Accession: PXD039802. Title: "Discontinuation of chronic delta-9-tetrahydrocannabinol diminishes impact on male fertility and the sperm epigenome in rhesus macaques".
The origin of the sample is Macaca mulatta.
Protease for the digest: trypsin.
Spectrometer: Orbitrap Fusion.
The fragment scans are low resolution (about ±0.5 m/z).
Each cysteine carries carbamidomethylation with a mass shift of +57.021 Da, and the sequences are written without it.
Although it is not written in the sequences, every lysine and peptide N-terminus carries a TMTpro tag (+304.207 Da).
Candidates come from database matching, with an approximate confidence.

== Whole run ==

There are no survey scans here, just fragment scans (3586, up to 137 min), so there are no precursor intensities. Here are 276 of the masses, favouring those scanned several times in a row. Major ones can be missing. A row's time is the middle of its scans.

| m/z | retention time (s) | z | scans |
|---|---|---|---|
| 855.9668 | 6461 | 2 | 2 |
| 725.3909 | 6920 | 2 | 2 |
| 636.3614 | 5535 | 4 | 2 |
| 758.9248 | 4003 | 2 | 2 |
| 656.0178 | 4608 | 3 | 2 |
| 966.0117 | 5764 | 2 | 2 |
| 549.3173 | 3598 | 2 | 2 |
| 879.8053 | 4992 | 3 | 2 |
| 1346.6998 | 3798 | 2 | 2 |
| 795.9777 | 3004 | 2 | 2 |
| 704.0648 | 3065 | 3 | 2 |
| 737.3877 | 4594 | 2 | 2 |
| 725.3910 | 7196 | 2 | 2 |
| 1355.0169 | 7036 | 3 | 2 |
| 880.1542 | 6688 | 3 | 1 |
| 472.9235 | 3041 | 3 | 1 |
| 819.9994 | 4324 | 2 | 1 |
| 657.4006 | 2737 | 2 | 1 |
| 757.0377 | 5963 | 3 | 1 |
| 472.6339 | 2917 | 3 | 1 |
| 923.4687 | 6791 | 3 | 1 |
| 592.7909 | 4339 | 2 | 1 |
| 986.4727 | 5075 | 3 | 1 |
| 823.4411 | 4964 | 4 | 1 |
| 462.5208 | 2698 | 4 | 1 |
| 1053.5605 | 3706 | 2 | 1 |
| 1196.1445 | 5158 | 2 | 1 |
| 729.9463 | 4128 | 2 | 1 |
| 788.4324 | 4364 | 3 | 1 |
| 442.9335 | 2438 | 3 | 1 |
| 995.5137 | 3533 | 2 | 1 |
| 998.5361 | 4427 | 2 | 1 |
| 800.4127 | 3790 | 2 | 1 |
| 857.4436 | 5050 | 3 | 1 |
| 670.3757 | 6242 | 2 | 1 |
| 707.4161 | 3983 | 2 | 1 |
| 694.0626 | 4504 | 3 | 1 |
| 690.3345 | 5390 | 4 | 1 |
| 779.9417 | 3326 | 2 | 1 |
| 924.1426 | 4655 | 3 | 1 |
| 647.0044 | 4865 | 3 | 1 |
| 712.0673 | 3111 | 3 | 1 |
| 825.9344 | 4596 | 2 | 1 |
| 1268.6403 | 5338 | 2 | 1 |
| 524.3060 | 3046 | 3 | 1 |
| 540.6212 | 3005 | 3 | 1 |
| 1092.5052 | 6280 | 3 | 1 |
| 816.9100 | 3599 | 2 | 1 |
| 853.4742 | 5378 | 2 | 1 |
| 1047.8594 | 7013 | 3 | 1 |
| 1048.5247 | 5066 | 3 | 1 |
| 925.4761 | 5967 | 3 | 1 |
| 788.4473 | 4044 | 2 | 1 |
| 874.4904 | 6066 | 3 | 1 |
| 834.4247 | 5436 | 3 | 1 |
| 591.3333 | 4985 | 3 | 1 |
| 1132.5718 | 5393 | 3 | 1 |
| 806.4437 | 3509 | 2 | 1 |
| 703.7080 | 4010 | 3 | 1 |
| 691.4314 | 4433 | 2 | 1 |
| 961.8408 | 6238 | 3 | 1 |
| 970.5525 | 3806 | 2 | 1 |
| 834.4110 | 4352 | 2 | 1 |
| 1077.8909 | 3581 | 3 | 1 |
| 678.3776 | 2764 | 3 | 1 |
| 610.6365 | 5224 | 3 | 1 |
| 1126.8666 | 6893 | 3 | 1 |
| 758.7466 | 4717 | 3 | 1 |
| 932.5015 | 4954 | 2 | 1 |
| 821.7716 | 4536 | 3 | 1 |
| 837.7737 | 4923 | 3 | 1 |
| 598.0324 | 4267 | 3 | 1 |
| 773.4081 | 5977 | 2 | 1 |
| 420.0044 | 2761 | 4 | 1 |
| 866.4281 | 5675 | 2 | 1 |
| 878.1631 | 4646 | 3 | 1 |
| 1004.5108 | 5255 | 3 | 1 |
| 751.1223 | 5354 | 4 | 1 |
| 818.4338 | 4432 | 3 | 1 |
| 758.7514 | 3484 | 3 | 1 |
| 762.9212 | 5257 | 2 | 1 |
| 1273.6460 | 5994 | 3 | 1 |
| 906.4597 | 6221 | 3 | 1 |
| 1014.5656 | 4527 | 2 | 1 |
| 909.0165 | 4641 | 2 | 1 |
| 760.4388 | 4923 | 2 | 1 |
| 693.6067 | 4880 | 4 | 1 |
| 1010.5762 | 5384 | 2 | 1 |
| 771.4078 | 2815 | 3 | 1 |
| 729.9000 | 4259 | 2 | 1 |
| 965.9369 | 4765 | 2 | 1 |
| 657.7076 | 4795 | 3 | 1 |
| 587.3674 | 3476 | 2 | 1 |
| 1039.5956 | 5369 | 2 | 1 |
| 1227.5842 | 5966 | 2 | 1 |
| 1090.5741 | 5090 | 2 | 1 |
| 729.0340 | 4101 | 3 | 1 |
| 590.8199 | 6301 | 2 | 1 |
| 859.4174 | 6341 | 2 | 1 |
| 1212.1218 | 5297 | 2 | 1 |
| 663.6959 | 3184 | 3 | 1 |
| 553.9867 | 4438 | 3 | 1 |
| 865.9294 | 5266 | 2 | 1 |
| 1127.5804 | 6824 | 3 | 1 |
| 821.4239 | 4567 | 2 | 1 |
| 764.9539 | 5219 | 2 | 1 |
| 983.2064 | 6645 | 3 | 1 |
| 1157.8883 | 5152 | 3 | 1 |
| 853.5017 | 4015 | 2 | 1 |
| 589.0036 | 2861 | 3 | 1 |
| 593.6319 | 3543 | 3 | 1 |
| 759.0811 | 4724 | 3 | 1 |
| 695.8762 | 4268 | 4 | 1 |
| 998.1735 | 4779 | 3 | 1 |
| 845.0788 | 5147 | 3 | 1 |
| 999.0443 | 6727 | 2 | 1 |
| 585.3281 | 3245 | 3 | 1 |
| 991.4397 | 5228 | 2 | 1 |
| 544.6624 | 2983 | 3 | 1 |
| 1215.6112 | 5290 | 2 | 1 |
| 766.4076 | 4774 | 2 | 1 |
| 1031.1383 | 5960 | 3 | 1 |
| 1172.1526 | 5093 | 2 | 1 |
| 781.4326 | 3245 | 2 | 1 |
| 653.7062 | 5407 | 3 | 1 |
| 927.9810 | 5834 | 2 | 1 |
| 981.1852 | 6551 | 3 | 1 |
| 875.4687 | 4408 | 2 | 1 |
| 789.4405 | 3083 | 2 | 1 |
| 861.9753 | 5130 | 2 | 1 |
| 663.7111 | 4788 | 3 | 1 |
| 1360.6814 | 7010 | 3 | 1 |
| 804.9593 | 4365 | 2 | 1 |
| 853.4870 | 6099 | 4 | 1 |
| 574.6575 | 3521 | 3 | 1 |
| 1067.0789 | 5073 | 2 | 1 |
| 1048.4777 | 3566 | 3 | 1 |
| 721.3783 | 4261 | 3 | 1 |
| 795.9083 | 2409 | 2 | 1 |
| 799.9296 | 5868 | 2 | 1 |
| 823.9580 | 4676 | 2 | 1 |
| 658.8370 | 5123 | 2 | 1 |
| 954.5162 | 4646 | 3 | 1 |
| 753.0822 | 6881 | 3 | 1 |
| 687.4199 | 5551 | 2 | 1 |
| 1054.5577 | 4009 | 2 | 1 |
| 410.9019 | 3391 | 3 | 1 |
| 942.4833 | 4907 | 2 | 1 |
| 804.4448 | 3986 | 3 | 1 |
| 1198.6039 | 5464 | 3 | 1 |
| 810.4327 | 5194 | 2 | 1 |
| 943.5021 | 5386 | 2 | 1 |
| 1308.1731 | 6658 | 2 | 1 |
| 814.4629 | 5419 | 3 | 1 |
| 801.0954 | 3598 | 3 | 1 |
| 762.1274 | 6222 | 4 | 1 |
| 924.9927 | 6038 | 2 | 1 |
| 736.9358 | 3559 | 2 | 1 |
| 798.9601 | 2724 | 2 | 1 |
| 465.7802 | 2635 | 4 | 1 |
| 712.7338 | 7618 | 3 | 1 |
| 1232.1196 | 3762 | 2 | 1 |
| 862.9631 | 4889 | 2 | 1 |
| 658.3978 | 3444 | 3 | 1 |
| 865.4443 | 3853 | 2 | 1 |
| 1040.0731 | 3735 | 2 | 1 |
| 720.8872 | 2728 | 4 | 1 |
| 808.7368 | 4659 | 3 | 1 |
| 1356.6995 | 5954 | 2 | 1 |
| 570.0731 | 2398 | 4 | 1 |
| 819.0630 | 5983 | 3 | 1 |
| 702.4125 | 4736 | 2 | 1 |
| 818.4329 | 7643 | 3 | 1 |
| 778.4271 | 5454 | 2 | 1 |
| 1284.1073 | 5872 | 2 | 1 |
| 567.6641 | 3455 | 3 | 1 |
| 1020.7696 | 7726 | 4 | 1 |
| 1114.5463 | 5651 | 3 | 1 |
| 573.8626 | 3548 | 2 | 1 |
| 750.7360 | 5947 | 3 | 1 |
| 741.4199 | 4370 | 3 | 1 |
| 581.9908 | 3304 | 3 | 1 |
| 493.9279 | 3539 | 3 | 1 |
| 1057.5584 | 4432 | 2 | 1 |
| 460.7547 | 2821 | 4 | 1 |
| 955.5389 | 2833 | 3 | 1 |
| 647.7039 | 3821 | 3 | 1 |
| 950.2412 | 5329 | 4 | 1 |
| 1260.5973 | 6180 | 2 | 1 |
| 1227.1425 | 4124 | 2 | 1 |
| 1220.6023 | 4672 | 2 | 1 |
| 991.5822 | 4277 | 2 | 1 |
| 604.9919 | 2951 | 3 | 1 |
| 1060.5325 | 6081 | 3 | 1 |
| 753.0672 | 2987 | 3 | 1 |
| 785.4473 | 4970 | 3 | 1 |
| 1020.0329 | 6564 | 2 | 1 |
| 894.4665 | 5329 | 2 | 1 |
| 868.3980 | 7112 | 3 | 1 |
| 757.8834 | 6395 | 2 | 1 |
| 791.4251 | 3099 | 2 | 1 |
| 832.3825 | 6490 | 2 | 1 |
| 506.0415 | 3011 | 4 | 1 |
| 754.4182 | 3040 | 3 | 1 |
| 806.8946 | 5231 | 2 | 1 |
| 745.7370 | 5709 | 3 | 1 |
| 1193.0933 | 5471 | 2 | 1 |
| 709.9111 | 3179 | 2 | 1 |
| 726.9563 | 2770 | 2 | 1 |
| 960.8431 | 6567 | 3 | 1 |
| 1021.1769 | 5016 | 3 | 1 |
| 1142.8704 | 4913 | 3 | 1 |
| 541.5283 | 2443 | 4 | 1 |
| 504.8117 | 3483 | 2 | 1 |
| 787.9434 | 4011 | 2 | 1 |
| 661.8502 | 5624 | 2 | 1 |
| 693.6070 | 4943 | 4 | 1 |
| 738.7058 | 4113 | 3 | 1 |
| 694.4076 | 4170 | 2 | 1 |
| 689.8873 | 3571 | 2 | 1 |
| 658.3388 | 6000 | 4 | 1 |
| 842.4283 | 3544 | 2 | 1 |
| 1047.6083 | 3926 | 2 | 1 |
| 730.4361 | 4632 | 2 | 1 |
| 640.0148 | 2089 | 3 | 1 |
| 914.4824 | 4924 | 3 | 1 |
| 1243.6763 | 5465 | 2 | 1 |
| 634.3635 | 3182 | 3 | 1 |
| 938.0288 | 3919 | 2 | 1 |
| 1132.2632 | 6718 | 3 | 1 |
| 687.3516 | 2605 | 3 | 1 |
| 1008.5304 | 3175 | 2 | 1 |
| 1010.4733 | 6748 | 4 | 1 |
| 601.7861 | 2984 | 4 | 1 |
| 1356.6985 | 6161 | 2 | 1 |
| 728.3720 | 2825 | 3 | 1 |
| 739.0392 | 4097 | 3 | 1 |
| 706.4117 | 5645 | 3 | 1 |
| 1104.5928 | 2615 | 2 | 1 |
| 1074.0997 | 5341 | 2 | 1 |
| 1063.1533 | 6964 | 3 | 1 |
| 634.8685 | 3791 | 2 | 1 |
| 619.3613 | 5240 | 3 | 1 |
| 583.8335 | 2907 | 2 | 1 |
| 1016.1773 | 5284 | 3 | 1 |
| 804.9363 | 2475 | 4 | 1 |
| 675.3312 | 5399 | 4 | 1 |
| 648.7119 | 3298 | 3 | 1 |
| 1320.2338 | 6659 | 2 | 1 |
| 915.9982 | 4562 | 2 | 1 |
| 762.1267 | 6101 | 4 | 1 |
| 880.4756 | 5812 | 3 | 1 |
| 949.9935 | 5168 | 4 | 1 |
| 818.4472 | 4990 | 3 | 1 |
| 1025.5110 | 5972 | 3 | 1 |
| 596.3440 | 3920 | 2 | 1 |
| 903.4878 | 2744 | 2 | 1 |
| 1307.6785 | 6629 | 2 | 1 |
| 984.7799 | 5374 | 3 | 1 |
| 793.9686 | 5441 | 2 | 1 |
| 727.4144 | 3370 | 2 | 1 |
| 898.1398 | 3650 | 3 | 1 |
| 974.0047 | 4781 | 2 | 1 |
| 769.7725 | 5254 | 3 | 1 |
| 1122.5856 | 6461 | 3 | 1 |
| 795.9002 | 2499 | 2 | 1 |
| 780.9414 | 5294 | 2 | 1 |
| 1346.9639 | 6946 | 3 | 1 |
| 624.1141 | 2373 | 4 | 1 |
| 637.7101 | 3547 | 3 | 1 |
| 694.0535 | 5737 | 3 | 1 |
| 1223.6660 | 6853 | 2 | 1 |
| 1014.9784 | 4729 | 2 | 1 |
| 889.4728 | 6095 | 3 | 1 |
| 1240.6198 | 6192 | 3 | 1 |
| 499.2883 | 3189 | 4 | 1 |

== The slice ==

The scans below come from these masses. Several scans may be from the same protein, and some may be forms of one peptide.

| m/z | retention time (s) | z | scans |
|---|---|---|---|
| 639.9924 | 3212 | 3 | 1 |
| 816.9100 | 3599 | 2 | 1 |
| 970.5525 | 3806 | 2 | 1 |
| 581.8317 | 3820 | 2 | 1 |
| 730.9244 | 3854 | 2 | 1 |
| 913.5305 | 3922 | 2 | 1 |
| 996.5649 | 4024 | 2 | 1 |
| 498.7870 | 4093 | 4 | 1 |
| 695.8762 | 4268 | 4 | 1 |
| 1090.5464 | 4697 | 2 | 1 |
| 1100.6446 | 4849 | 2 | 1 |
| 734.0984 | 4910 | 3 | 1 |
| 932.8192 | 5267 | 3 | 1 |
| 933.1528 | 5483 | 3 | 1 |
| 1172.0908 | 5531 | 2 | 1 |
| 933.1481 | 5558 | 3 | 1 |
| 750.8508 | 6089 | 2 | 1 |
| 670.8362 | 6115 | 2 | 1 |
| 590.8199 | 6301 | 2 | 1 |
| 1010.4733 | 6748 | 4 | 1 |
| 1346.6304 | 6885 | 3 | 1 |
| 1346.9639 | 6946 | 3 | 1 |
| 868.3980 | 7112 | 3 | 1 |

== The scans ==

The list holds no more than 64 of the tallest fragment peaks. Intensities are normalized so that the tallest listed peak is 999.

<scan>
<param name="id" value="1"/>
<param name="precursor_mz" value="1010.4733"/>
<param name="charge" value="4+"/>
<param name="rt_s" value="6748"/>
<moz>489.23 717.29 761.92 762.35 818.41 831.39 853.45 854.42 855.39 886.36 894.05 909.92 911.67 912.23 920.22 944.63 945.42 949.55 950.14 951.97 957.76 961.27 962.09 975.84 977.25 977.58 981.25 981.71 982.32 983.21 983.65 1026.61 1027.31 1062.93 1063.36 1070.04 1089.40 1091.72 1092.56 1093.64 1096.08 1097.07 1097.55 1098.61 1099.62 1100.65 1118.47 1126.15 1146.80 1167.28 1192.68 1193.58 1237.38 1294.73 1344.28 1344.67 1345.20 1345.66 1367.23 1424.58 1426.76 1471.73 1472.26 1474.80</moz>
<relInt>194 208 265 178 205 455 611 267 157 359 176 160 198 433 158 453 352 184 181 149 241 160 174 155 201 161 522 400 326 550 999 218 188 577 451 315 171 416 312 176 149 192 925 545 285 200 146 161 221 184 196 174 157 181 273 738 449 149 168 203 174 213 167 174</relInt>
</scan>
Matches:
  CCDLPFPEQ[Deamidated]ACCAEEEKLTFINDLCGPR: moderate
  CCDLPFPEQACCAEEEKLTFINDLCGPR with an M+1 precursor: very low
The extra dalton could be deamidation or an isotope peak.
Source protein: Extracellular matrix protein 1 (ECM1, A0A5K1UPK1)
Fragment annotation under the best match: {"y4": 489.23, "y6": 717.29, "y7": 831.39, "y8": 944.63, "y9": 1091.72, "y10": 1192.68, "y15++": 1063.36, "y22++": 1471.73, "y22+++": 981.71, "b4": 853.45, "b6": 1097.55, "b19++": 1474.80, "b4 iso1": 854.42, "y9 iso1": 1092.56, "y10 iso1": 1193.58}

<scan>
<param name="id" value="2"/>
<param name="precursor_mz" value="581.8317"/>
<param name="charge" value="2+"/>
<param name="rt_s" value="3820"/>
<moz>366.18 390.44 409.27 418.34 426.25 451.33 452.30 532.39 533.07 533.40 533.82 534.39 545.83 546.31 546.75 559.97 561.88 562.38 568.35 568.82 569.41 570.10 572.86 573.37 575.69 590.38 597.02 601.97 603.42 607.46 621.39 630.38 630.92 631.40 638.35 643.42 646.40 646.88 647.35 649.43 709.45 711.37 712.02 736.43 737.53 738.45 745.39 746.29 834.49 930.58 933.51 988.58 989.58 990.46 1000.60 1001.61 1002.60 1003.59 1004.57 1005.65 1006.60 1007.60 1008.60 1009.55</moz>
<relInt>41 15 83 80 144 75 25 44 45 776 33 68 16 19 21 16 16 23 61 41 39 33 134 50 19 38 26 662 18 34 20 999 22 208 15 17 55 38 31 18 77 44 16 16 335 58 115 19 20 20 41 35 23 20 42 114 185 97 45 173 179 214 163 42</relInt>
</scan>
Matches:
  LDGFPPGR: very high
Source protein: Extracellular matrix protein 1 (ECM1, A0A5K1UPK1)
Fragment annotation: {"y4": 426.25, "y6": 630.38, "y7": 745.39, "b1": 418.34, "b2": 533.40, "b3": 590.38, "b4": 737.53, "b5": 834.49, "b7": 988.58, "y4-NH3": 409.27, "a3": 562.38, "a4": 709.45, "p-H2O++": 572.86, "b4 iso1": 738.45, "y7 iso1": 746.29, "b7 iso1": 989.58}

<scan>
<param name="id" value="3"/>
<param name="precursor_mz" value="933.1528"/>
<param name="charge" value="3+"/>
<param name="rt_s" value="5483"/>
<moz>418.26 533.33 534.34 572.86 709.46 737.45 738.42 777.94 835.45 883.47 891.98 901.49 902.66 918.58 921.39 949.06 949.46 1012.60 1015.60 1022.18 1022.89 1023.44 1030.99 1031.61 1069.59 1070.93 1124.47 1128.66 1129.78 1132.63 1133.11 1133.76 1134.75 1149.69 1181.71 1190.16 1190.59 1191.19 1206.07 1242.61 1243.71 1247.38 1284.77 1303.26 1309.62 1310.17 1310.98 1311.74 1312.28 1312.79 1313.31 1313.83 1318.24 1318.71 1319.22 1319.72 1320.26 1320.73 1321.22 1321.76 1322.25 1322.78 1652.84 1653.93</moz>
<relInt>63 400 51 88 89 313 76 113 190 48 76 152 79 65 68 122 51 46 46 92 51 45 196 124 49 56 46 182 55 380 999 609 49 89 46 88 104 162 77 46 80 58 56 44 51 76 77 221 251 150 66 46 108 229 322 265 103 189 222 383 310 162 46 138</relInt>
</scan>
Compared with scan 2, this peptide measures about 1634.79 Da heavier. Shared peaks include scan 2's b1, b2 and b4.
Matches:
  LDGFPPGRPSPEN[Deamidated]LNQICLPDR: high
Source protein: Extracellular matrix protein 1 (ECM1, A0A5K1UPK1)
Fragment annotation: {"y7": 901.49, "y8": 1015.60, "y9": 1128.66, "y10": 1243.71, "y14": 1653.93, "y18++": 1030.99, "y20++": 1133.11, "y21++": 1190.59, "b1": 418.26, "b2": 533.33, "b4": 737.45, "b8++": 572.86, "b12++": 777.94, "b13++": 835.45, "b14++": 891.98, "b15++": 949.06, "b17++": 1069.59, "b18++": 1149.69, "b19++": 1206.07, "b21++": 1312.28, "y18-H2O++": 1022.18, "y21-H2O++": 1181.71, "b10-NH3": 1311.74, "b13-NH3": 1652.84, "b21-H2O++": 1303.26, "a4": 709.46, "b2 iso1": 534.34, "b4 iso1": 738.42, "y7 iso1": 902.66, "y9 iso1": 1129.78}

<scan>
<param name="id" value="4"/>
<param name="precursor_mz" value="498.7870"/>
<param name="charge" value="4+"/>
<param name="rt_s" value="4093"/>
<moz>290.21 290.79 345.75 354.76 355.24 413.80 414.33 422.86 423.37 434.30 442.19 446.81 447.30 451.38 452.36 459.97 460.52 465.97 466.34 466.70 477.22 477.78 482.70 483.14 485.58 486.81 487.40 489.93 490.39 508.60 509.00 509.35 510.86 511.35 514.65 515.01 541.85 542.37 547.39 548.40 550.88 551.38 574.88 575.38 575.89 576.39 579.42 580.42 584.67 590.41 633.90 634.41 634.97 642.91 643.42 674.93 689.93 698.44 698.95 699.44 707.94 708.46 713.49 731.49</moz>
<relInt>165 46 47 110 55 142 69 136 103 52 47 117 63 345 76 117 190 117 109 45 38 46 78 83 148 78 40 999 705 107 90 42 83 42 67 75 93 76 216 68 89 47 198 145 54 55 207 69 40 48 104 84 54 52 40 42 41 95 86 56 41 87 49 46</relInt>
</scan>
Matches:
  ELPSLQQPSEQK: very high
Source protein: Extracellular matrix protein 1 (ECM1, A0A5K1UPK1)
Fragment annotation: {"y1": 451.38, "y2": 579.42, "y3": 708.46, "y3++": 354.76, "y5++": 446.81, "y6++": 510.86, "y7++": 574.88, "b2": 547.39, "b4": 731.49, "b7++": 550.88, "y1 iso1": 452.36, "b2 iso1": 548.40, "y2 iso1": 580.42}

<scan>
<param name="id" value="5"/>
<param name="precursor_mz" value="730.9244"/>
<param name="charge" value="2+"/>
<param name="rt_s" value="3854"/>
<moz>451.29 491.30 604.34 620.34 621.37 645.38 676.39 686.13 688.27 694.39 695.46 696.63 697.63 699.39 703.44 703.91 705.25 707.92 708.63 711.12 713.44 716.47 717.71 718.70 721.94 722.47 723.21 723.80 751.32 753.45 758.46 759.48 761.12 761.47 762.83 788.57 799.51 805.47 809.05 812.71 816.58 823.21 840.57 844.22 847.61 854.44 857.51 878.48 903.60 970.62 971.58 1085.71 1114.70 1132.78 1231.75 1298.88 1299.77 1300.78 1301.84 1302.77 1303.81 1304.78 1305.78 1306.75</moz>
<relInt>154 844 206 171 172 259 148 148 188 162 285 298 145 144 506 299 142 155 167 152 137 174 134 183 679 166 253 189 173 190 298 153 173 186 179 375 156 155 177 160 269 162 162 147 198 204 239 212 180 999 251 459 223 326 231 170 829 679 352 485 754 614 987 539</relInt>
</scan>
Matches:
  ADLVLSTQPGR: very high
Source protein: Amino acid transporter heavy chain SLC3A2 (EGK_06090, G7NCR8)
Fragment annotation: {"y6": 645.38, "y7": 758.46, "y8": 857.51, "y9": 970.62, "y10": 1085.71, "b2": 491.30, "b3": 604.34, "b4": 703.44, "b5": 816.58, "b6": 903.60, "b8": 1132.78, "b8-H2O": 1114.70, "p-H2O++": 721.94, "y7 iso1": 759.48, "y9 iso1": 971.58}

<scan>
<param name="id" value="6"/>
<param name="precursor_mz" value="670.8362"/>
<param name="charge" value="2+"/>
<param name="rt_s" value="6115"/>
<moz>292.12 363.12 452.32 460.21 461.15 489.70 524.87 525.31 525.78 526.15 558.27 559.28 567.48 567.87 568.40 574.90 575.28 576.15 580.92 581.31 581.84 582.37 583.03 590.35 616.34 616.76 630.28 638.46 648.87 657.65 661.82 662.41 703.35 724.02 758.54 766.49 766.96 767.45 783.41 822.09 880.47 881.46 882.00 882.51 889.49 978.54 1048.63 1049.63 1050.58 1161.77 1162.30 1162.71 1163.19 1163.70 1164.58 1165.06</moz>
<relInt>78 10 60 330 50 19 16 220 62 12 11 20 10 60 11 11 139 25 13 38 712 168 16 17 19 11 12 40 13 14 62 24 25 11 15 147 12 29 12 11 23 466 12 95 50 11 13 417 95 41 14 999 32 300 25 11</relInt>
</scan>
Matches:
  FWQDPALC: very high
Source protein: Extracellular matrix protein 1 (ECM1, A0A5K1UPK1)
Fragment annotation: {"y2": 292.12, "y4": 460.21, "y5": 575.28, "y6": 703.35, "y7": 889.49, "b1": 452.32, "b2": 638.46, "b3": 766.49, "b4": 881.46, "b5": 978.54, "b6": 1049.63, "b7": 1162.71, "p-H2O++": 661.82, "y4 iso1": 461.15, "y5 iso1": 576.15, "b6 iso1": 1050.58}

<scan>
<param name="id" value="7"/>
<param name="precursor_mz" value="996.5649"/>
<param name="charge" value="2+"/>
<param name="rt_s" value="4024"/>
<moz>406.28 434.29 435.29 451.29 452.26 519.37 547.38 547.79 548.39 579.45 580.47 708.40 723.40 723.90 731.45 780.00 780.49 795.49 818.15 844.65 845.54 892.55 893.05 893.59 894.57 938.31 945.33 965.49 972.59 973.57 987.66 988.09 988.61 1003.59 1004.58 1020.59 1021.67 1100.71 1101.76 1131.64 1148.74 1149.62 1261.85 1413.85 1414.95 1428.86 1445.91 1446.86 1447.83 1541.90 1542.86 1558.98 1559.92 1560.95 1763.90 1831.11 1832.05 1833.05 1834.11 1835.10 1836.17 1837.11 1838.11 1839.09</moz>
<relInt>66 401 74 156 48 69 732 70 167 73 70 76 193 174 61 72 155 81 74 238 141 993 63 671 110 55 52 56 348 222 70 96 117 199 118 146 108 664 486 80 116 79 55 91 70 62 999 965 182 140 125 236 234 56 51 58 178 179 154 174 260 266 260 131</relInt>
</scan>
The same neutral mass as scan 4, in a different charge state. Shared peaks include scan 4's b2, b4, y1, y2 and y3.
Matches:
  ELPSLQQPSEQK: very high
Source protein: Extracellular matrix protein 1 (ECM1, A0A5K1UPK1)
Fragment annotation: {"y1": 451.29, "y2": 579.45, "y3": 708.40, "y4": 795.49, "y5": 892.55, "y6": 1020.59, "y7": 1148.74, "y8": 1261.85, "y10": 1445.91, "y10++": 723.40, "y11": 1558.98, "y11++": 780.00, "b1": 434.29, "b2": 547.38, "b4": 731.45, "b5": 844.65, "b6": 972.59, "b7": 1100.71, "b10": 1413.85, "b11": 1541.90, "y6-NH3": 1003.59, "y7-NH3": 1131.64, "y10-NH3": 1428.86, "a1": 406.28, "a2": 519.37, "p-H2O++": 987.66, "b1 iso1": 435.29, "y1 iso1": 452.26, "b5 iso1": 845.54, "b6 iso1": 973.57, "y6-NH3 iso1": 1004.58, "y6 iso1": 1021.67, "b7 iso1": 1101.76, "y7 iso1": 1149.62, "b10 iso1": 1414.95, "y10 iso1": 1446.86, "b11 iso1": 1542.86, "y11 iso1": 1559.92}

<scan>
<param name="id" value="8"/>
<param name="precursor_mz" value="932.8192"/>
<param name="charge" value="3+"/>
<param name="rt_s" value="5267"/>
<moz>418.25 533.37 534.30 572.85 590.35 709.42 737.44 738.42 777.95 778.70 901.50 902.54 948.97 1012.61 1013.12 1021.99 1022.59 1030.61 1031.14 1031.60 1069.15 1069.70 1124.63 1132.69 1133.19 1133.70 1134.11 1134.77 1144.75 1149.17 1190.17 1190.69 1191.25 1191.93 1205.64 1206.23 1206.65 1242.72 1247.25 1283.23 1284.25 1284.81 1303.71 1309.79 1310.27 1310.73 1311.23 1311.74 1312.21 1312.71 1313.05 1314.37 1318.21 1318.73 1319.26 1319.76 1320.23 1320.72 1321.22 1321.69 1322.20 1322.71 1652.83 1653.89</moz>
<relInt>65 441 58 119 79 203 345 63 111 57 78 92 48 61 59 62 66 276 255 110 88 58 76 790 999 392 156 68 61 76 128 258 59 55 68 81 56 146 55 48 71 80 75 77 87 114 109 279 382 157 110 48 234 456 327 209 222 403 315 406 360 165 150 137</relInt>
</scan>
Relative to scan 3, this peptide measures about 1.00 Da lighter. The peaks in common include scan 3's b8++, b12++, b17++, b19++, y7, y18++, y20++ and y21++.
Matches:
  LDGFPPGRPSPENLNQICLPDR: very high
Source protein: Extracellular matrix protein 1 (ECM1, A0A5K1UPK1)
Fragment annotation: {"y7": 901.50, "y10": 1242.72, "y13++": 778.70, "y14": 1652.83, "y18++": 1030.61, "y20++": 1132.69, "y21++": 1190.17, "b1": 418.25, "b2": 533.37, "b3": 590.35, "b4": 737.44, "b8": 1144.75, "b8++": 572.85, "b12++": 777.95, "b16++": 1012.61, "b17++": 1069.15, "b18++": 1149.17, "b19++": 1205.64, "b10-H2O": 1310.73, "a4": 709.42, "b21++ or b10-NH3": 1311.74, "b2 iso1": 534.30, "b4 iso1": 738.42, "y14 iso1": 1653.89}

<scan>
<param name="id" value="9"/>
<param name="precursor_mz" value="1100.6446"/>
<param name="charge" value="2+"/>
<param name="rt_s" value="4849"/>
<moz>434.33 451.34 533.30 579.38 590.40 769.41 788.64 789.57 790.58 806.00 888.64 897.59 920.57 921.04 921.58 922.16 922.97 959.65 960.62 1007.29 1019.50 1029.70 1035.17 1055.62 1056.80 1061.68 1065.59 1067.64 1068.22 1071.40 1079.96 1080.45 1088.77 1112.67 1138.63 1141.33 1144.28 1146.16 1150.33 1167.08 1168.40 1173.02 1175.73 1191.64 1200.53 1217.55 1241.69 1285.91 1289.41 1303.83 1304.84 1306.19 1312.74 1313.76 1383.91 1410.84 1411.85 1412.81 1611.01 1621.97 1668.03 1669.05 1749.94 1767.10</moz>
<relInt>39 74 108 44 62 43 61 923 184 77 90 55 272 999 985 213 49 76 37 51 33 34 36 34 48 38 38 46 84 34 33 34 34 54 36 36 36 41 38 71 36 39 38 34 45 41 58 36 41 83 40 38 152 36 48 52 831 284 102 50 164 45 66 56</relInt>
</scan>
Matches:
  EVGPPLSQEAVPLQK: very high
Source protein: Extracellular matrix protein 1 (ECM1, A0A5K1UPK1)
Fragment annotation: {"y1": 451.34, "y2": 579.38, "y4": 789.57, "y5": 888.64, "y6": 959.65, "y7": 1088.77, "y9": 1303.83, "y12": 1611.01, "y12++": 806.00, "y13": 1668.03, "y14": 1767.10, "b2": 533.30, "b3": 590.40, "b6": 897.59, "b8": 1112.67, "b9": 1241.69, "b10": 1312.74, "b11": 1411.85, "b13": 1621.97, "b14": 1749.94, "y9-H2O": 1285.91, "a11": 1383.91, "y4 iso1": 790.58, "y6 iso1": 960.62, "y9 iso1": 1304.84, "b10 iso1": 1313.76, "b11 iso1": 1412.81, "y13 iso1": 1669.05}

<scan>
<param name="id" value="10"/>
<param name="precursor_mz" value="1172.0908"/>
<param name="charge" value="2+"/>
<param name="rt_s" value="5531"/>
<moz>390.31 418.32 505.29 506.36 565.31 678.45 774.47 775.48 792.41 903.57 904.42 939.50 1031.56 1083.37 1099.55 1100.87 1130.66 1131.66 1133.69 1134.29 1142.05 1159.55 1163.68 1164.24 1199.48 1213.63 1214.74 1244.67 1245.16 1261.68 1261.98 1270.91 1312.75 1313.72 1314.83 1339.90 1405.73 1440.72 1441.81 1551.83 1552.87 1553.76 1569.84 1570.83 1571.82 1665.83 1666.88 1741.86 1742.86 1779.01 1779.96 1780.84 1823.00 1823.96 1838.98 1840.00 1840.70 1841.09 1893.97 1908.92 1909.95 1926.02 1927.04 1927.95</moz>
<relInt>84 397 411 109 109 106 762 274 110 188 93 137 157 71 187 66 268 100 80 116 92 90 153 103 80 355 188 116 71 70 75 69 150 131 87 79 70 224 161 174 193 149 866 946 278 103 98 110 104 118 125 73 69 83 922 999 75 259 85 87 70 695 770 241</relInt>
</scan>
Matches:
  LSPGDEQVNCFNINYLR: very high
Source protein: Extracellular matrix protein 1 (ECM1, A0A5K1UPK1)
Fragment annotation: {"y4": 565.31, "y5": 678.45, "y6": 792.41, "y7": 939.50, "y8": 1099.55, "y9": 1213.63, "y10": 1312.75, "y11": 1440.72, "y12": 1569.84, "y14": 1741.86, "y15": 1838.98, "y16": 1926.02, "b1": 418.32, "b2": 505.29, "b5": 774.47, "b6": 903.57, "b7": 1031.56, "b8": 1130.66, "b9": 1244.67, "b11": 1551.83, "b12": 1665.83, "b13": 1779.01, "y12-NH3": 1552.87, "y16-NH3": 1908.92, "a1": 390.31, "b2 iso1": 506.36, "b6 iso1": 904.42, "b8 iso1": 1131.66, "y9 iso1": 1214.74, "y10 iso1": 1313.72, "y11 iso1": 1441.81, "y12-NH3 iso1": 1553.76, "y12 iso1": 1570.83, "b12 iso1": 1666.88, "y14 iso1": 1742.86, "b13 iso1": 1779.96, "y15 iso1": 1840.00, "y16-NH3 iso1": 1909.95, "y16 iso1": 1927.04}

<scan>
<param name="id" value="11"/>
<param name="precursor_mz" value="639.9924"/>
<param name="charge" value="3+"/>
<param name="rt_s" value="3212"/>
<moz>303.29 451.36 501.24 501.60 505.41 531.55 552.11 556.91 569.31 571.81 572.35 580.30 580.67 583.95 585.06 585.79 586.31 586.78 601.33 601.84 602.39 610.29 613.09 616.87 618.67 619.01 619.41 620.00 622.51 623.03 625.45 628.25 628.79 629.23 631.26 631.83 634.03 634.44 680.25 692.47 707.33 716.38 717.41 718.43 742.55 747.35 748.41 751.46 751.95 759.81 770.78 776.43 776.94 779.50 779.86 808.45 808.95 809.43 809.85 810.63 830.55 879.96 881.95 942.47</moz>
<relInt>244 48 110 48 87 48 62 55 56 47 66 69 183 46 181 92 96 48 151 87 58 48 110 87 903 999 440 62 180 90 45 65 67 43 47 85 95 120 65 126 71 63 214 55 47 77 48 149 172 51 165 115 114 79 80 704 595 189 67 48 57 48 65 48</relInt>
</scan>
Matches:
  VTPN[Deamidated]LM[Oxidation]GHLCGNQR: high
Source protein: Extracellular matrix protein 1 (ECM1, A0A5K1UPK1)
Fragment annotation: {"y2": 303.29, "y6": 747.35, "y10++": 601.33, "y12++": 707.33, "b2": 505.41, "b4": 717.41, "b5": 830.55, "b11++": 751.46, "b12++": 808.45, "b4 iso1": 718.43, "y6 iso1": 748.41}

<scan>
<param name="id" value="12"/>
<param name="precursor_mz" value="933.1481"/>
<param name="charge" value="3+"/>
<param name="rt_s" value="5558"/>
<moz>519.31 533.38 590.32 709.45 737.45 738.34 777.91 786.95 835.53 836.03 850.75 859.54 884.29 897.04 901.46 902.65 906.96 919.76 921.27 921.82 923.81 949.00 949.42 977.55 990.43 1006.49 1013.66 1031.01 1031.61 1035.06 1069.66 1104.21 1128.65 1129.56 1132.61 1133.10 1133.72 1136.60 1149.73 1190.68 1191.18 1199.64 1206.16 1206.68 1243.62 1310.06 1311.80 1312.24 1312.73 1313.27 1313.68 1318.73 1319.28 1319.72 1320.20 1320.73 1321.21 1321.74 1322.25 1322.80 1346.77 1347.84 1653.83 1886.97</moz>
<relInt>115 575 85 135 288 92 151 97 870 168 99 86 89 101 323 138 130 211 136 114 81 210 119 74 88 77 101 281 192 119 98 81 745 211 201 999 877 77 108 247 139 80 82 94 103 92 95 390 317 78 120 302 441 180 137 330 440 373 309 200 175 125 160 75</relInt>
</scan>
The same precursor as scan 3. The peaks in common include scan 3's b21++, y7, y9, y10, y14, y18++, y20++ and y21++.
Matches:
  LDGFPPGRPSPEN[Deamidated]LNQICLPDR: high
  LDGFPPGRPSPENLN[Deamidated]QICLPDR: very low
The fragments leave the site open.
Source protein: Extracellular matrix protein 1 (ECM1, A0A5K1UPK1)
Fragment annotation under the best match: {"y7": 901.46, "y9": 1128.65, "y10": 1243.62, "y14": 1653.83, "y18++": 1031.01, "y20++": 1133.10, "y21++": 1190.68, "b2": 533.38, "b3": 590.32, "b4": 737.45, "b12++": 777.91, "b13++": 835.53, "b15++": 949.00, "b17++": 1069.66, "b18++": 1149.73, "b19++": 1206.16, "b21++": 1312.24, "b10-NH3": 1311.80, "a4": 709.45, "b4 iso1": 738.34, "y7 iso1": 902.65, "y9 iso1": 1129.56}

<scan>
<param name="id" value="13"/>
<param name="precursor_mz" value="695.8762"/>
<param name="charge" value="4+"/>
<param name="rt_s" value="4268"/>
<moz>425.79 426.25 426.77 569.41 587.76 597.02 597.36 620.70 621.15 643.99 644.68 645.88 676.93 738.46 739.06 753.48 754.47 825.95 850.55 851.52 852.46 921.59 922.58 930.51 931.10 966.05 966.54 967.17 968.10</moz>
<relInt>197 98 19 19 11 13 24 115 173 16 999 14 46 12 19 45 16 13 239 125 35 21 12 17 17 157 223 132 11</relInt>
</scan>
Matches:
  QLRPEHFQEVGYAAPPSPPLSR: low
Source protein: Extracellular matrix protein 1 (ECM1, A0A5K1UPK1), if the peptide is right
Fragment annotation: {"y7": 753.48, "y8": 850.55, "y8++": 425.79, "y9": 921.59, "b12+++": 597.36, "b13+++": 621.15, "b14++": 966.05, "b14+++": 644.68, "b15+++": 676.93, "y7 iso1": 754.47, "y8 iso1": 851.52, "y9 iso1": 922.58}

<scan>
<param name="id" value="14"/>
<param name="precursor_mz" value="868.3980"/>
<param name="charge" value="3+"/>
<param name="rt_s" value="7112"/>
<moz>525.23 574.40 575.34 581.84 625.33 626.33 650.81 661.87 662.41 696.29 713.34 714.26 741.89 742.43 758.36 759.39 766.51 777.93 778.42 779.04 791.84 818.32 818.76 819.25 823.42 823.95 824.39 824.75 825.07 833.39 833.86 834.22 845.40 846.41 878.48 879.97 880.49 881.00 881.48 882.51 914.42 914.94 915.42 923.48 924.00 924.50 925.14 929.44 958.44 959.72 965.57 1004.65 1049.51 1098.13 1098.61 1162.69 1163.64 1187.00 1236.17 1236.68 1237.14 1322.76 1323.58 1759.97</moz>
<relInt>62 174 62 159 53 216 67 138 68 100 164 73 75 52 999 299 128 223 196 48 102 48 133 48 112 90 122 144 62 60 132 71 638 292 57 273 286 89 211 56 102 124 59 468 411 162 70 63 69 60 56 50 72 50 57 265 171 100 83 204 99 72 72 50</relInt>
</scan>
Matches:
  FWQDPALCCYLSPGDEQVN: high
Source protein: Extracellular matrix protein 1 (ECM1, A0A5K1UPK1)
Fragment annotation: {"y7": 758.36, "y8": 845.40, "y9": 958.44, "b3": 766.51, "b7": 1162.69, "b7++": 581.84, "b8": 1322.76, "b8++": 661.87, "b9++": 741.89, "b10++": 823.42, "b11++": 879.97, "b12++": 923.48, "b17++": 1187.00, "b18++": 1236.17, "b12-H2O++": 914.42, "y7 iso1": 759.39, "y8 iso1": 846.41, "b7 iso1": 1163.64, "b8 iso1": 1323.58}

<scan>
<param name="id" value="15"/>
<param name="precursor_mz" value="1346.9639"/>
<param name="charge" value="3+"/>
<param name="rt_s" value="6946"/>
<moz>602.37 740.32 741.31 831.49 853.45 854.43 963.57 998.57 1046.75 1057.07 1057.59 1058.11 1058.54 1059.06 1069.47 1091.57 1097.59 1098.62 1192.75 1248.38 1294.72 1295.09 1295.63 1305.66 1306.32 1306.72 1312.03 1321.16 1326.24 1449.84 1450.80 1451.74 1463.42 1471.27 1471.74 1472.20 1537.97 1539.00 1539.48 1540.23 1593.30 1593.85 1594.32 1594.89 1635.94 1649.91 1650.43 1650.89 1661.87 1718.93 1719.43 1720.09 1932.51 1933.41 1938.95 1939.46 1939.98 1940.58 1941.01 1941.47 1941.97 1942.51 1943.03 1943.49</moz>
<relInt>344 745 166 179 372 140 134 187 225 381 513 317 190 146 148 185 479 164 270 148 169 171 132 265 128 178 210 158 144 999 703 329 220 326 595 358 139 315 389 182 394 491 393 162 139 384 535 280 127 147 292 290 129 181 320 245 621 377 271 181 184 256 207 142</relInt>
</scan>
Matches:
  CCDLPFPEQACCAEEEKLTFINDLCGPR with an M+1 precursor: high
Source protein: Extracellular matrix protein 1 (ECM1, A0A5K1UPK1)
Fragment annotation: {"y5": 602.37, "y7": 831.49, "y9": 1091.57, "y10": 1192.75, "y14++": 998.57, "y22++": 1471.27, "y24++": 1593.30, "y25++": 1649.91, "b3": 740.32, "b4": 853.45, "b6": 1097.59, "b23++": 1718.93, "b27++": 1932.51, "y12-H2O": 1720.09, "b20-H2O++": 1539.00, "y11 or b8-H2O": 1305.66, "b3 iso1": 741.31, "b4 iso1": 854.43}

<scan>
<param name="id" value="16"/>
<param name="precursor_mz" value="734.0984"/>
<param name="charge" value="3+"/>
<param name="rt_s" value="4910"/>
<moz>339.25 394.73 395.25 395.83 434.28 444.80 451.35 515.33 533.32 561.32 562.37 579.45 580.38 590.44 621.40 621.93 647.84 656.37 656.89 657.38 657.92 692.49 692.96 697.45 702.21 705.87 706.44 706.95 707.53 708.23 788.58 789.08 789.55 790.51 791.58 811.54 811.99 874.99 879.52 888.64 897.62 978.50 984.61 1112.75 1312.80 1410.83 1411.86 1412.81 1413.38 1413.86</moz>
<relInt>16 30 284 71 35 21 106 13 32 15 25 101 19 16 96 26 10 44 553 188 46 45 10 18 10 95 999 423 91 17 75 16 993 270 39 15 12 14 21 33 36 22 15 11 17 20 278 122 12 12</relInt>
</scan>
Same neutral mass as scan 9, in a different charge state. The peaks in common include that scan's b6, b8, b10, b11, y1, y2, y4 and y5.
Matches:
  EVGPPLSQEAVPLQK: very high
Source protein: Extracellular matrix protein 1 (ECM1, A0A5K1UPK1)
Fragment annotation: {"y1": 451.35, "y2": 579.45, "y3": 692.49, "y4": 789.55, "y4++": 395.25, "y5": 888.64, "y5++": 444.80, "b2": 533.32, "b6": 897.62, "b7": 984.61, "b8": 1112.75, "b9++": 621.40, "b10": 1312.80, "b10++": 656.89, "b11": 1411.86, "b11++": 706.44, "b6-H2O": 879.52, "y2 iso1": 580.38, "y4 iso1": 790.51, "b11 iso1": 1412.81}

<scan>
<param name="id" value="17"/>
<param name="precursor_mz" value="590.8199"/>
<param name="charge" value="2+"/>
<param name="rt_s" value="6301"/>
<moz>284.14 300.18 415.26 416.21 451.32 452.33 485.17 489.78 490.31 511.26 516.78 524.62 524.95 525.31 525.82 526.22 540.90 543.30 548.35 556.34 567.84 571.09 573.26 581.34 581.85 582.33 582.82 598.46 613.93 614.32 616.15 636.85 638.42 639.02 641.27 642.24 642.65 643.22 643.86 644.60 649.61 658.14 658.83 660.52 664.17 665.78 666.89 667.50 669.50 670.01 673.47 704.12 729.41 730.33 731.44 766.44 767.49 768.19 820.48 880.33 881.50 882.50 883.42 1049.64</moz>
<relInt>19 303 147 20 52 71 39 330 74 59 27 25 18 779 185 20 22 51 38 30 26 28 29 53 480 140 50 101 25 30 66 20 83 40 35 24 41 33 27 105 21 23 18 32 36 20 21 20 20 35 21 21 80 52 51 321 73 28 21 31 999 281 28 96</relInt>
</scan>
Compared with scan 6, the neutral mass is about 160.03 Da lighter. The peaks in common include scan 6's b1, b2, b3, b4 and b6. Moved by the same mass: scan 6's y4 to 300.18 (y3 here), y5 to 415.26 (y4 here), y6 to 543.30 (y5 here), y7 to 729.41 (y6 here).
Matches:
  FWQDPAL: very high
Source protein: Extracellular matrix protein 1 (ECM1, A0A5K1UPK1)
Fragment annotation: {"y3": 300.18, "y4": 415.26, "y5": 543.30, "y6": 729.41, "b1": 452.33, "b2": 638.42, "b3": 766.44, "b4": 881.50, "b6": 1049.64, "p-H2O++": 581.85, "y4 iso1": 416.21, "b3 iso1": 767.49, "b4 iso1": 882.50}

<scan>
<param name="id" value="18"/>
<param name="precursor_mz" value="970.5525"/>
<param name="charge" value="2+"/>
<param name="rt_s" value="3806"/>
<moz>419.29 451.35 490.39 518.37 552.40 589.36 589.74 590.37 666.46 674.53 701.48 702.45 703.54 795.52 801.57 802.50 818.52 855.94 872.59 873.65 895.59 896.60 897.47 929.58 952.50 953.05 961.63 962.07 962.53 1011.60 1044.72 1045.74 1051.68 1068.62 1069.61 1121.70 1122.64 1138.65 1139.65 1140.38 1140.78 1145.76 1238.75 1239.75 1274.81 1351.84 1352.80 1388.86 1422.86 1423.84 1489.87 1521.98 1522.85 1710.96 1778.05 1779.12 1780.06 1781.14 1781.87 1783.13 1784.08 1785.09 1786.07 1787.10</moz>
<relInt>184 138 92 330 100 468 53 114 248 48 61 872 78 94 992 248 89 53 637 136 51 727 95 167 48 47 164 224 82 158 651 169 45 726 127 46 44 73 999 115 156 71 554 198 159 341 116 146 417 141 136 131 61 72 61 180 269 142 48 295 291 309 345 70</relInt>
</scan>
Matches:
  NVALVAGDTENTK: very high
Source protein: Extracellular matrix protein 1 (ECM1, A0A5K1UPK1)
Fragment annotation: {"y1": 451.35, "y2": 552.40, "y3": 666.46, "y4": 795.52, "y5": 896.60, "y6": 1011.60, "y7": 1068.62, "y8": 1139.65, "y9": 1238.75, "y10": 1351.84, "y11": 1422.86, "y12": 1521.98, "b1": 419.29, "b2": 518.37, "b3": 589.36, "b4": 702.45, "b5": 801.57, "b6": 872.59, "b7": 929.58, "b8": 1044.72, "b9": 1145.76, "b10": 1274.81, "b11": 1388.86, "b12": 1489.87, "y7-NH3": 1051.68, "y8-H2O": 1121.70, "a2": 490.39, "a4": 674.53, "p-H2O++": 961.63, "b4 iso1": 703.54, "b5 iso1": 802.50, "b6 iso1": 873.65, "y5 iso1": 897.47, "b8 iso1": 1045.74, "y7 iso1": 1069.61, "y9 iso1": 1239.75, "y10 iso1": 1352.80, "y11 iso1": 1423.84, "y12 iso1": 1522.85}

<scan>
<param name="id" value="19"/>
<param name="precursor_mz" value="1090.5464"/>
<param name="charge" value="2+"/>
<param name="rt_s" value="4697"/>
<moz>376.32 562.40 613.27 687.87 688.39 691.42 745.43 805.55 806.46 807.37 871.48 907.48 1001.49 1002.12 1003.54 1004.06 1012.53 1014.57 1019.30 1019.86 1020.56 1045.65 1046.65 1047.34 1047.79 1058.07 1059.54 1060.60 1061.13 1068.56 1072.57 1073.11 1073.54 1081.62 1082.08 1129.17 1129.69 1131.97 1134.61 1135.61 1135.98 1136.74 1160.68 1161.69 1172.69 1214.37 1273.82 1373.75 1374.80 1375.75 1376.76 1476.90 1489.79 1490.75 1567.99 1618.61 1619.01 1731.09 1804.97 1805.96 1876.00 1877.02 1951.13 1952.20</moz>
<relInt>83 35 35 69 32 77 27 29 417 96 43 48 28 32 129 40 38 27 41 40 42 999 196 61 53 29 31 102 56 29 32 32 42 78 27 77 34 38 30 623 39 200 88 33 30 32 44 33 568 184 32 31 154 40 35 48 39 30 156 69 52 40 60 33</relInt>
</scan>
Matches:
  AWEDTLDKYCDR: very high
Source protein: Extracellular matrix protein 1 (ECM1, A0A5K1UPK1)
Fragment annotation: {"y4": 613.27, "y5": 1045.65, "y6": 1160.68, "y7": 1273.82, "y8": 1374.80, "y8++": 687.87, "y9": 1489.79, "y9++": 745.43, "y11": 1804.97, "b1": 376.32, "b2": 562.40, "b3": 691.42, "b4": 806.46, "b5": 907.48, "b6": 1020.56, "b7": 1135.61, "b8": 1567.99, "b9": 1731.09, "b11++ or b6-NH3": 1003.54, "p-H2O++": 1081.62, "b4 iso1": 807.37, "y5 iso1": 1046.65, "y6 iso1": 1161.69, "y8 iso1": 1375.75, "y9 iso1": 1490.75, "y11 iso1": 1805.96}

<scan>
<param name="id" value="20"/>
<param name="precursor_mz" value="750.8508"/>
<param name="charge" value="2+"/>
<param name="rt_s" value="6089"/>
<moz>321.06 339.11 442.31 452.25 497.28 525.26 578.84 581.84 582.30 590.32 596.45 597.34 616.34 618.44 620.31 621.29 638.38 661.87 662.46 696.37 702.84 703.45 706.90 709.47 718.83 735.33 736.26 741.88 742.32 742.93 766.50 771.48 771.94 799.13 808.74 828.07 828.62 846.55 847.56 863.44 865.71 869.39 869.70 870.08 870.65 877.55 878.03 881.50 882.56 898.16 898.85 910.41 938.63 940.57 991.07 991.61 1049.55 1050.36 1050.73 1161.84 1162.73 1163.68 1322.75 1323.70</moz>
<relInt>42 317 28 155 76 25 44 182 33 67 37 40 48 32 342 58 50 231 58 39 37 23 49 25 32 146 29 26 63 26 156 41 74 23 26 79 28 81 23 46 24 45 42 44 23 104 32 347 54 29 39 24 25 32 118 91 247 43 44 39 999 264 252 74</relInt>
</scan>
Compared with scan 6, the neutral mass is about 160.03 Da heavier. Shared peaks include scan 6's b2, b3, b4 and b7. Shifted by that mass: scan 6's y4 to 620.31 (y5 here), y5 to 735.33 (y6 here).
Matches:
  FWQDPALCC: very high
Source protein: Extracellular matrix protein 1 (ECM1, A0A5K1UPK1)
Fragment annotation: {"y2": 339.11, "y5": 620.31, "y6": 735.33, "b2": 638.38, "b3": 766.50, "b4": 881.50, "b7": 1162.73, "b8": 1322.75, "y2-H2O": 321.06, "y3 or b1": 452.25, "b6 or y8": 1049.55, "p-H2O++": 741.88, "y5 iso1": 621.29, "y6 iso1": 736.26, "b4 iso1": 882.56, "b7 iso1": 1163.68, "b8 iso1": 1323.70}

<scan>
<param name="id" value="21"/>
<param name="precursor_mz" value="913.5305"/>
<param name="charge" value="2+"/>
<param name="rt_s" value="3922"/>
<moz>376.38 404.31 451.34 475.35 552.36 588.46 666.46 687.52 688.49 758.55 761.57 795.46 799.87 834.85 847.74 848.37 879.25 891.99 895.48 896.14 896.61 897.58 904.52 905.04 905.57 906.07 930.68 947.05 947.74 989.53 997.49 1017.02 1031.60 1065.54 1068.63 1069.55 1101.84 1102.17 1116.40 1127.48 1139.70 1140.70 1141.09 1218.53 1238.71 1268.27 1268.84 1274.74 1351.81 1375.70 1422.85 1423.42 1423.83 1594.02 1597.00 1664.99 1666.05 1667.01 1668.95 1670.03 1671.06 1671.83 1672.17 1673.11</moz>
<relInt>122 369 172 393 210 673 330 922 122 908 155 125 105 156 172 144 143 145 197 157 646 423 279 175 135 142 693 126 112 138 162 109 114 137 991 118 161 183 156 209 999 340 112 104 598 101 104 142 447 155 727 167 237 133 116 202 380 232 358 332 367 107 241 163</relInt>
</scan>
Against scan 18, this peptide measures about 114.04 Da lighter. The peaks in common include that scan's y3, y4, y5, y7, y8, y9, y10 and y11. Shifted by that mass: scan 18's b2 to 404.31 (b1 here), b3 to 475.35 (b2 here), b4 to 588.46 (b3 here), b5 to 687.52 (b4 here), b6 to 758.55 (b5 here).
Matches:
  VALVAGDTENTK: very high
Source protein: Extracellular matrix protein 1 (ECM1, A0A5K1UPK1)
Fragment annotation: {"y1": 451.34, "y2": 552.36, "y3": 666.46, "y4": 795.46, "y5": 896.61, "y7": 1068.63, "y8": 1139.70, "y9": 1238.71, "y10": 1351.81, "y11": 1422.85, "b1": 404.31, "b2": 475.35, "b3": 588.46, "b4": 687.52, "b5": 758.55, "b7": 930.68, "b8": 1031.60, "b10": 1274.74, "b11": 1375.70, "a1": 376.38, "p-H2O++": 904.52, "b4 iso1": 688.49, "y5 iso1": 897.58, "y7 iso1": 1069.55, "y8 iso1": 1140.70}

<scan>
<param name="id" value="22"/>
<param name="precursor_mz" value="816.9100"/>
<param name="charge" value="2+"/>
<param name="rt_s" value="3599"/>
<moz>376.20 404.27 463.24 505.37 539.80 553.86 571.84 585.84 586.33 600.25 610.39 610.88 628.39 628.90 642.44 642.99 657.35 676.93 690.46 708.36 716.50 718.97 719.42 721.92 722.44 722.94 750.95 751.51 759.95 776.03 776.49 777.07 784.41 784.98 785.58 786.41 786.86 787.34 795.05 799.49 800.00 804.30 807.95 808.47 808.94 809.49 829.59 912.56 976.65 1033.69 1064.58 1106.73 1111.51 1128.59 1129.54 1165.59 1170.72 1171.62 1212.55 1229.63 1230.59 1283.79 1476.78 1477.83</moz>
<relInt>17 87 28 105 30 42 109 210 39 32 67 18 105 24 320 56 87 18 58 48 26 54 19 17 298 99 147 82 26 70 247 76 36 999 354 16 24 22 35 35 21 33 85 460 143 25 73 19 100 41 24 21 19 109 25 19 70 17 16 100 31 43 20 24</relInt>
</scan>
Matches:
  VTPNLM[Oxidation]GHLCGN: very high
Source protein: Extracellular matrix protein 1 (ECM1, A0A5K1UPK1)
Fragment annotation: {"y4": 463.24, "y5": 600.25, "y6": 657.35, "y7": 804.30, "y10": 1128.59, "y11": 1229.63, "b1": 404.27, "b2": 505.37, "b4": 716.50, "b5": 829.59, "b6": 976.65, "b7": 1033.69, "b8": 1170.72, "b8++": 585.84, "b9": 1283.79, "b9++": 642.44, "b10++": 722.44, "b11++": 750.95, "y7-NH3": 787.34, "y10-NH3": 1111.51, "y11-NH3": 1212.55, "p-H2O++": 807.95, "y10 iso1": 1129.54, "b8 iso1": 1171.62, "y11 iso1": 1230.59}

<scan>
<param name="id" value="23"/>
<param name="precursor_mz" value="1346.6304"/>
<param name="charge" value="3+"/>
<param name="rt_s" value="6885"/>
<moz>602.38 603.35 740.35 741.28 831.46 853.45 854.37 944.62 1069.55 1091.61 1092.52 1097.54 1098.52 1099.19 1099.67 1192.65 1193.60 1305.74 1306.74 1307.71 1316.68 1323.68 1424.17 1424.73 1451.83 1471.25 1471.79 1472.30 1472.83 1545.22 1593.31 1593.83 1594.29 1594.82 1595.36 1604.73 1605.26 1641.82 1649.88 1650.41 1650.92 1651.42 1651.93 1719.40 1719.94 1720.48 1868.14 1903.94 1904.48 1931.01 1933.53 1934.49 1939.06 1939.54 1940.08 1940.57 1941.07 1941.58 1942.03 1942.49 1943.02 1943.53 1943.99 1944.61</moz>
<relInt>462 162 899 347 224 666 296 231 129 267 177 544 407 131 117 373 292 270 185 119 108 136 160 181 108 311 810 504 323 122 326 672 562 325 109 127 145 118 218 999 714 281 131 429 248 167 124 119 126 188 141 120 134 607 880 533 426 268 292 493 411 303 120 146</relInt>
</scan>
Matches:
  CCDLPFPEQACCAEEEKLTFINDLCGPR: high
Source protein: Extracellular matrix protein 1 (ECM1, A0A5K1UPK1)
Fragment annotation: {"y5": 602.38, "y7": 831.46, "y8": 944.62, "y9": 1091.61, "y10": 1192.65, "y11": 1305.74, "y22++": 1471.25, "y23++": 1545.22, "y24++": 1593.31, "y25++": 1649.88, "b3": 740.35, "b4": 853.45, "b6": 1097.54, "b8": 1323.68, "b9": 1451.83, "b21++": 1604.73, "y12-H2O": 1719.94, "a6": 1069.55, "y5 iso1": 603.35, "b3 iso1": 741.28, "b4 iso1": 854.37, "y9 iso1": 1092.52, "b6 iso1": 1098.52, "y10 iso1": 1193.60, "y11 iso1": 1306.74}

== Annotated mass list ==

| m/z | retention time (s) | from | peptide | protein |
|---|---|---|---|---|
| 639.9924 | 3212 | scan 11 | VTPN[Deamidated]LM[Oxidation]GHLCGNQR | ECM1 |
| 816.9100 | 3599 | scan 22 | VTPNLM[Oxidation]GHLCGN | ECM1 |
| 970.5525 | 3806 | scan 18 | NVALVAGDTENTK | ECM1 |
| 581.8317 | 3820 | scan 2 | LDGFPPGR | ECM1 |
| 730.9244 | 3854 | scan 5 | ADLVLSTQPGR | Amino acid transporter heavy chain SLC3A2 (G7NCR8) |
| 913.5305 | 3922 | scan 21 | VALVAGDTENTK | ECM1 |
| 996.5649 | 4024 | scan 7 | ELPSLQQPSEQK | ECM1 |
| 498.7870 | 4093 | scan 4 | ELPSLQQPSEQK | ECM1 |
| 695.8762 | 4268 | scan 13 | QLRPEHFQEVGYAAPPSPPLSR (uncertain) | ECM1, if the peptide is right |
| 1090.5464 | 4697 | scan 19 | AWEDTLDKYCDR | ECM1 |
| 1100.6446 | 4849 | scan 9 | EVGPPLSQEAVPLQK | ECM1 |
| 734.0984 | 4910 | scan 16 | EVGPPLSQEAVPLQK | ECM1 |
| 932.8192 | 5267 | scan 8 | LDGFPPGRPSPENLNQICLPDR | ECM1 |
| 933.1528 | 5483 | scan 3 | LDGFPPGRPSPEN[Deamidated]LNQICLPDR | ECM1 |
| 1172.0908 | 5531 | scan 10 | LSPGDEQVNCFNINYLR | ECM1 |
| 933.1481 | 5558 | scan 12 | LDGFPPGRPSPEN[Deamidated]LNQICLPDR (site uncertain) | ECM1 |
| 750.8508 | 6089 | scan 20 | FWQDPALCC | ECM1 |
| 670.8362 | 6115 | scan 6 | FWQDPALC | ECM1 |
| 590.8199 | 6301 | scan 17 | FWQDPAL | ECM1 |
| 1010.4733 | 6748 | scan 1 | CCDLPFPEQ[Deamidated]ACCAEEEKLTFINDLCGPR (uncertain) | ECM1 |
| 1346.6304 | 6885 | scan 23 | CCDLPFPEQACCAEEEKLTFINDLCGPR | ECM1 |
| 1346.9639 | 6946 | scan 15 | CCDLPFPEQACCAEEEKLTFINDLCGPR with an M+1 precursor | ECM1 |
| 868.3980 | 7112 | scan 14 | FWQDPALCCYLSPGDEQVN | ECM1 |

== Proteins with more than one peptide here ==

- Scans 1, 2, 3, 4, 6, 7, 8, 9, 10, 11, 12, 14, 15, 16, 17, 18, 19, 20, 21, 22 and 23: 15 peptides of Extracellular matrix protein 1 (ECM1, A0A5K1UPK1). These scans cover residues 128-154, 191-212, 388-399, 444-457, 476-503 and 506-545 of its 567 residues. Scan 13 may belong here too.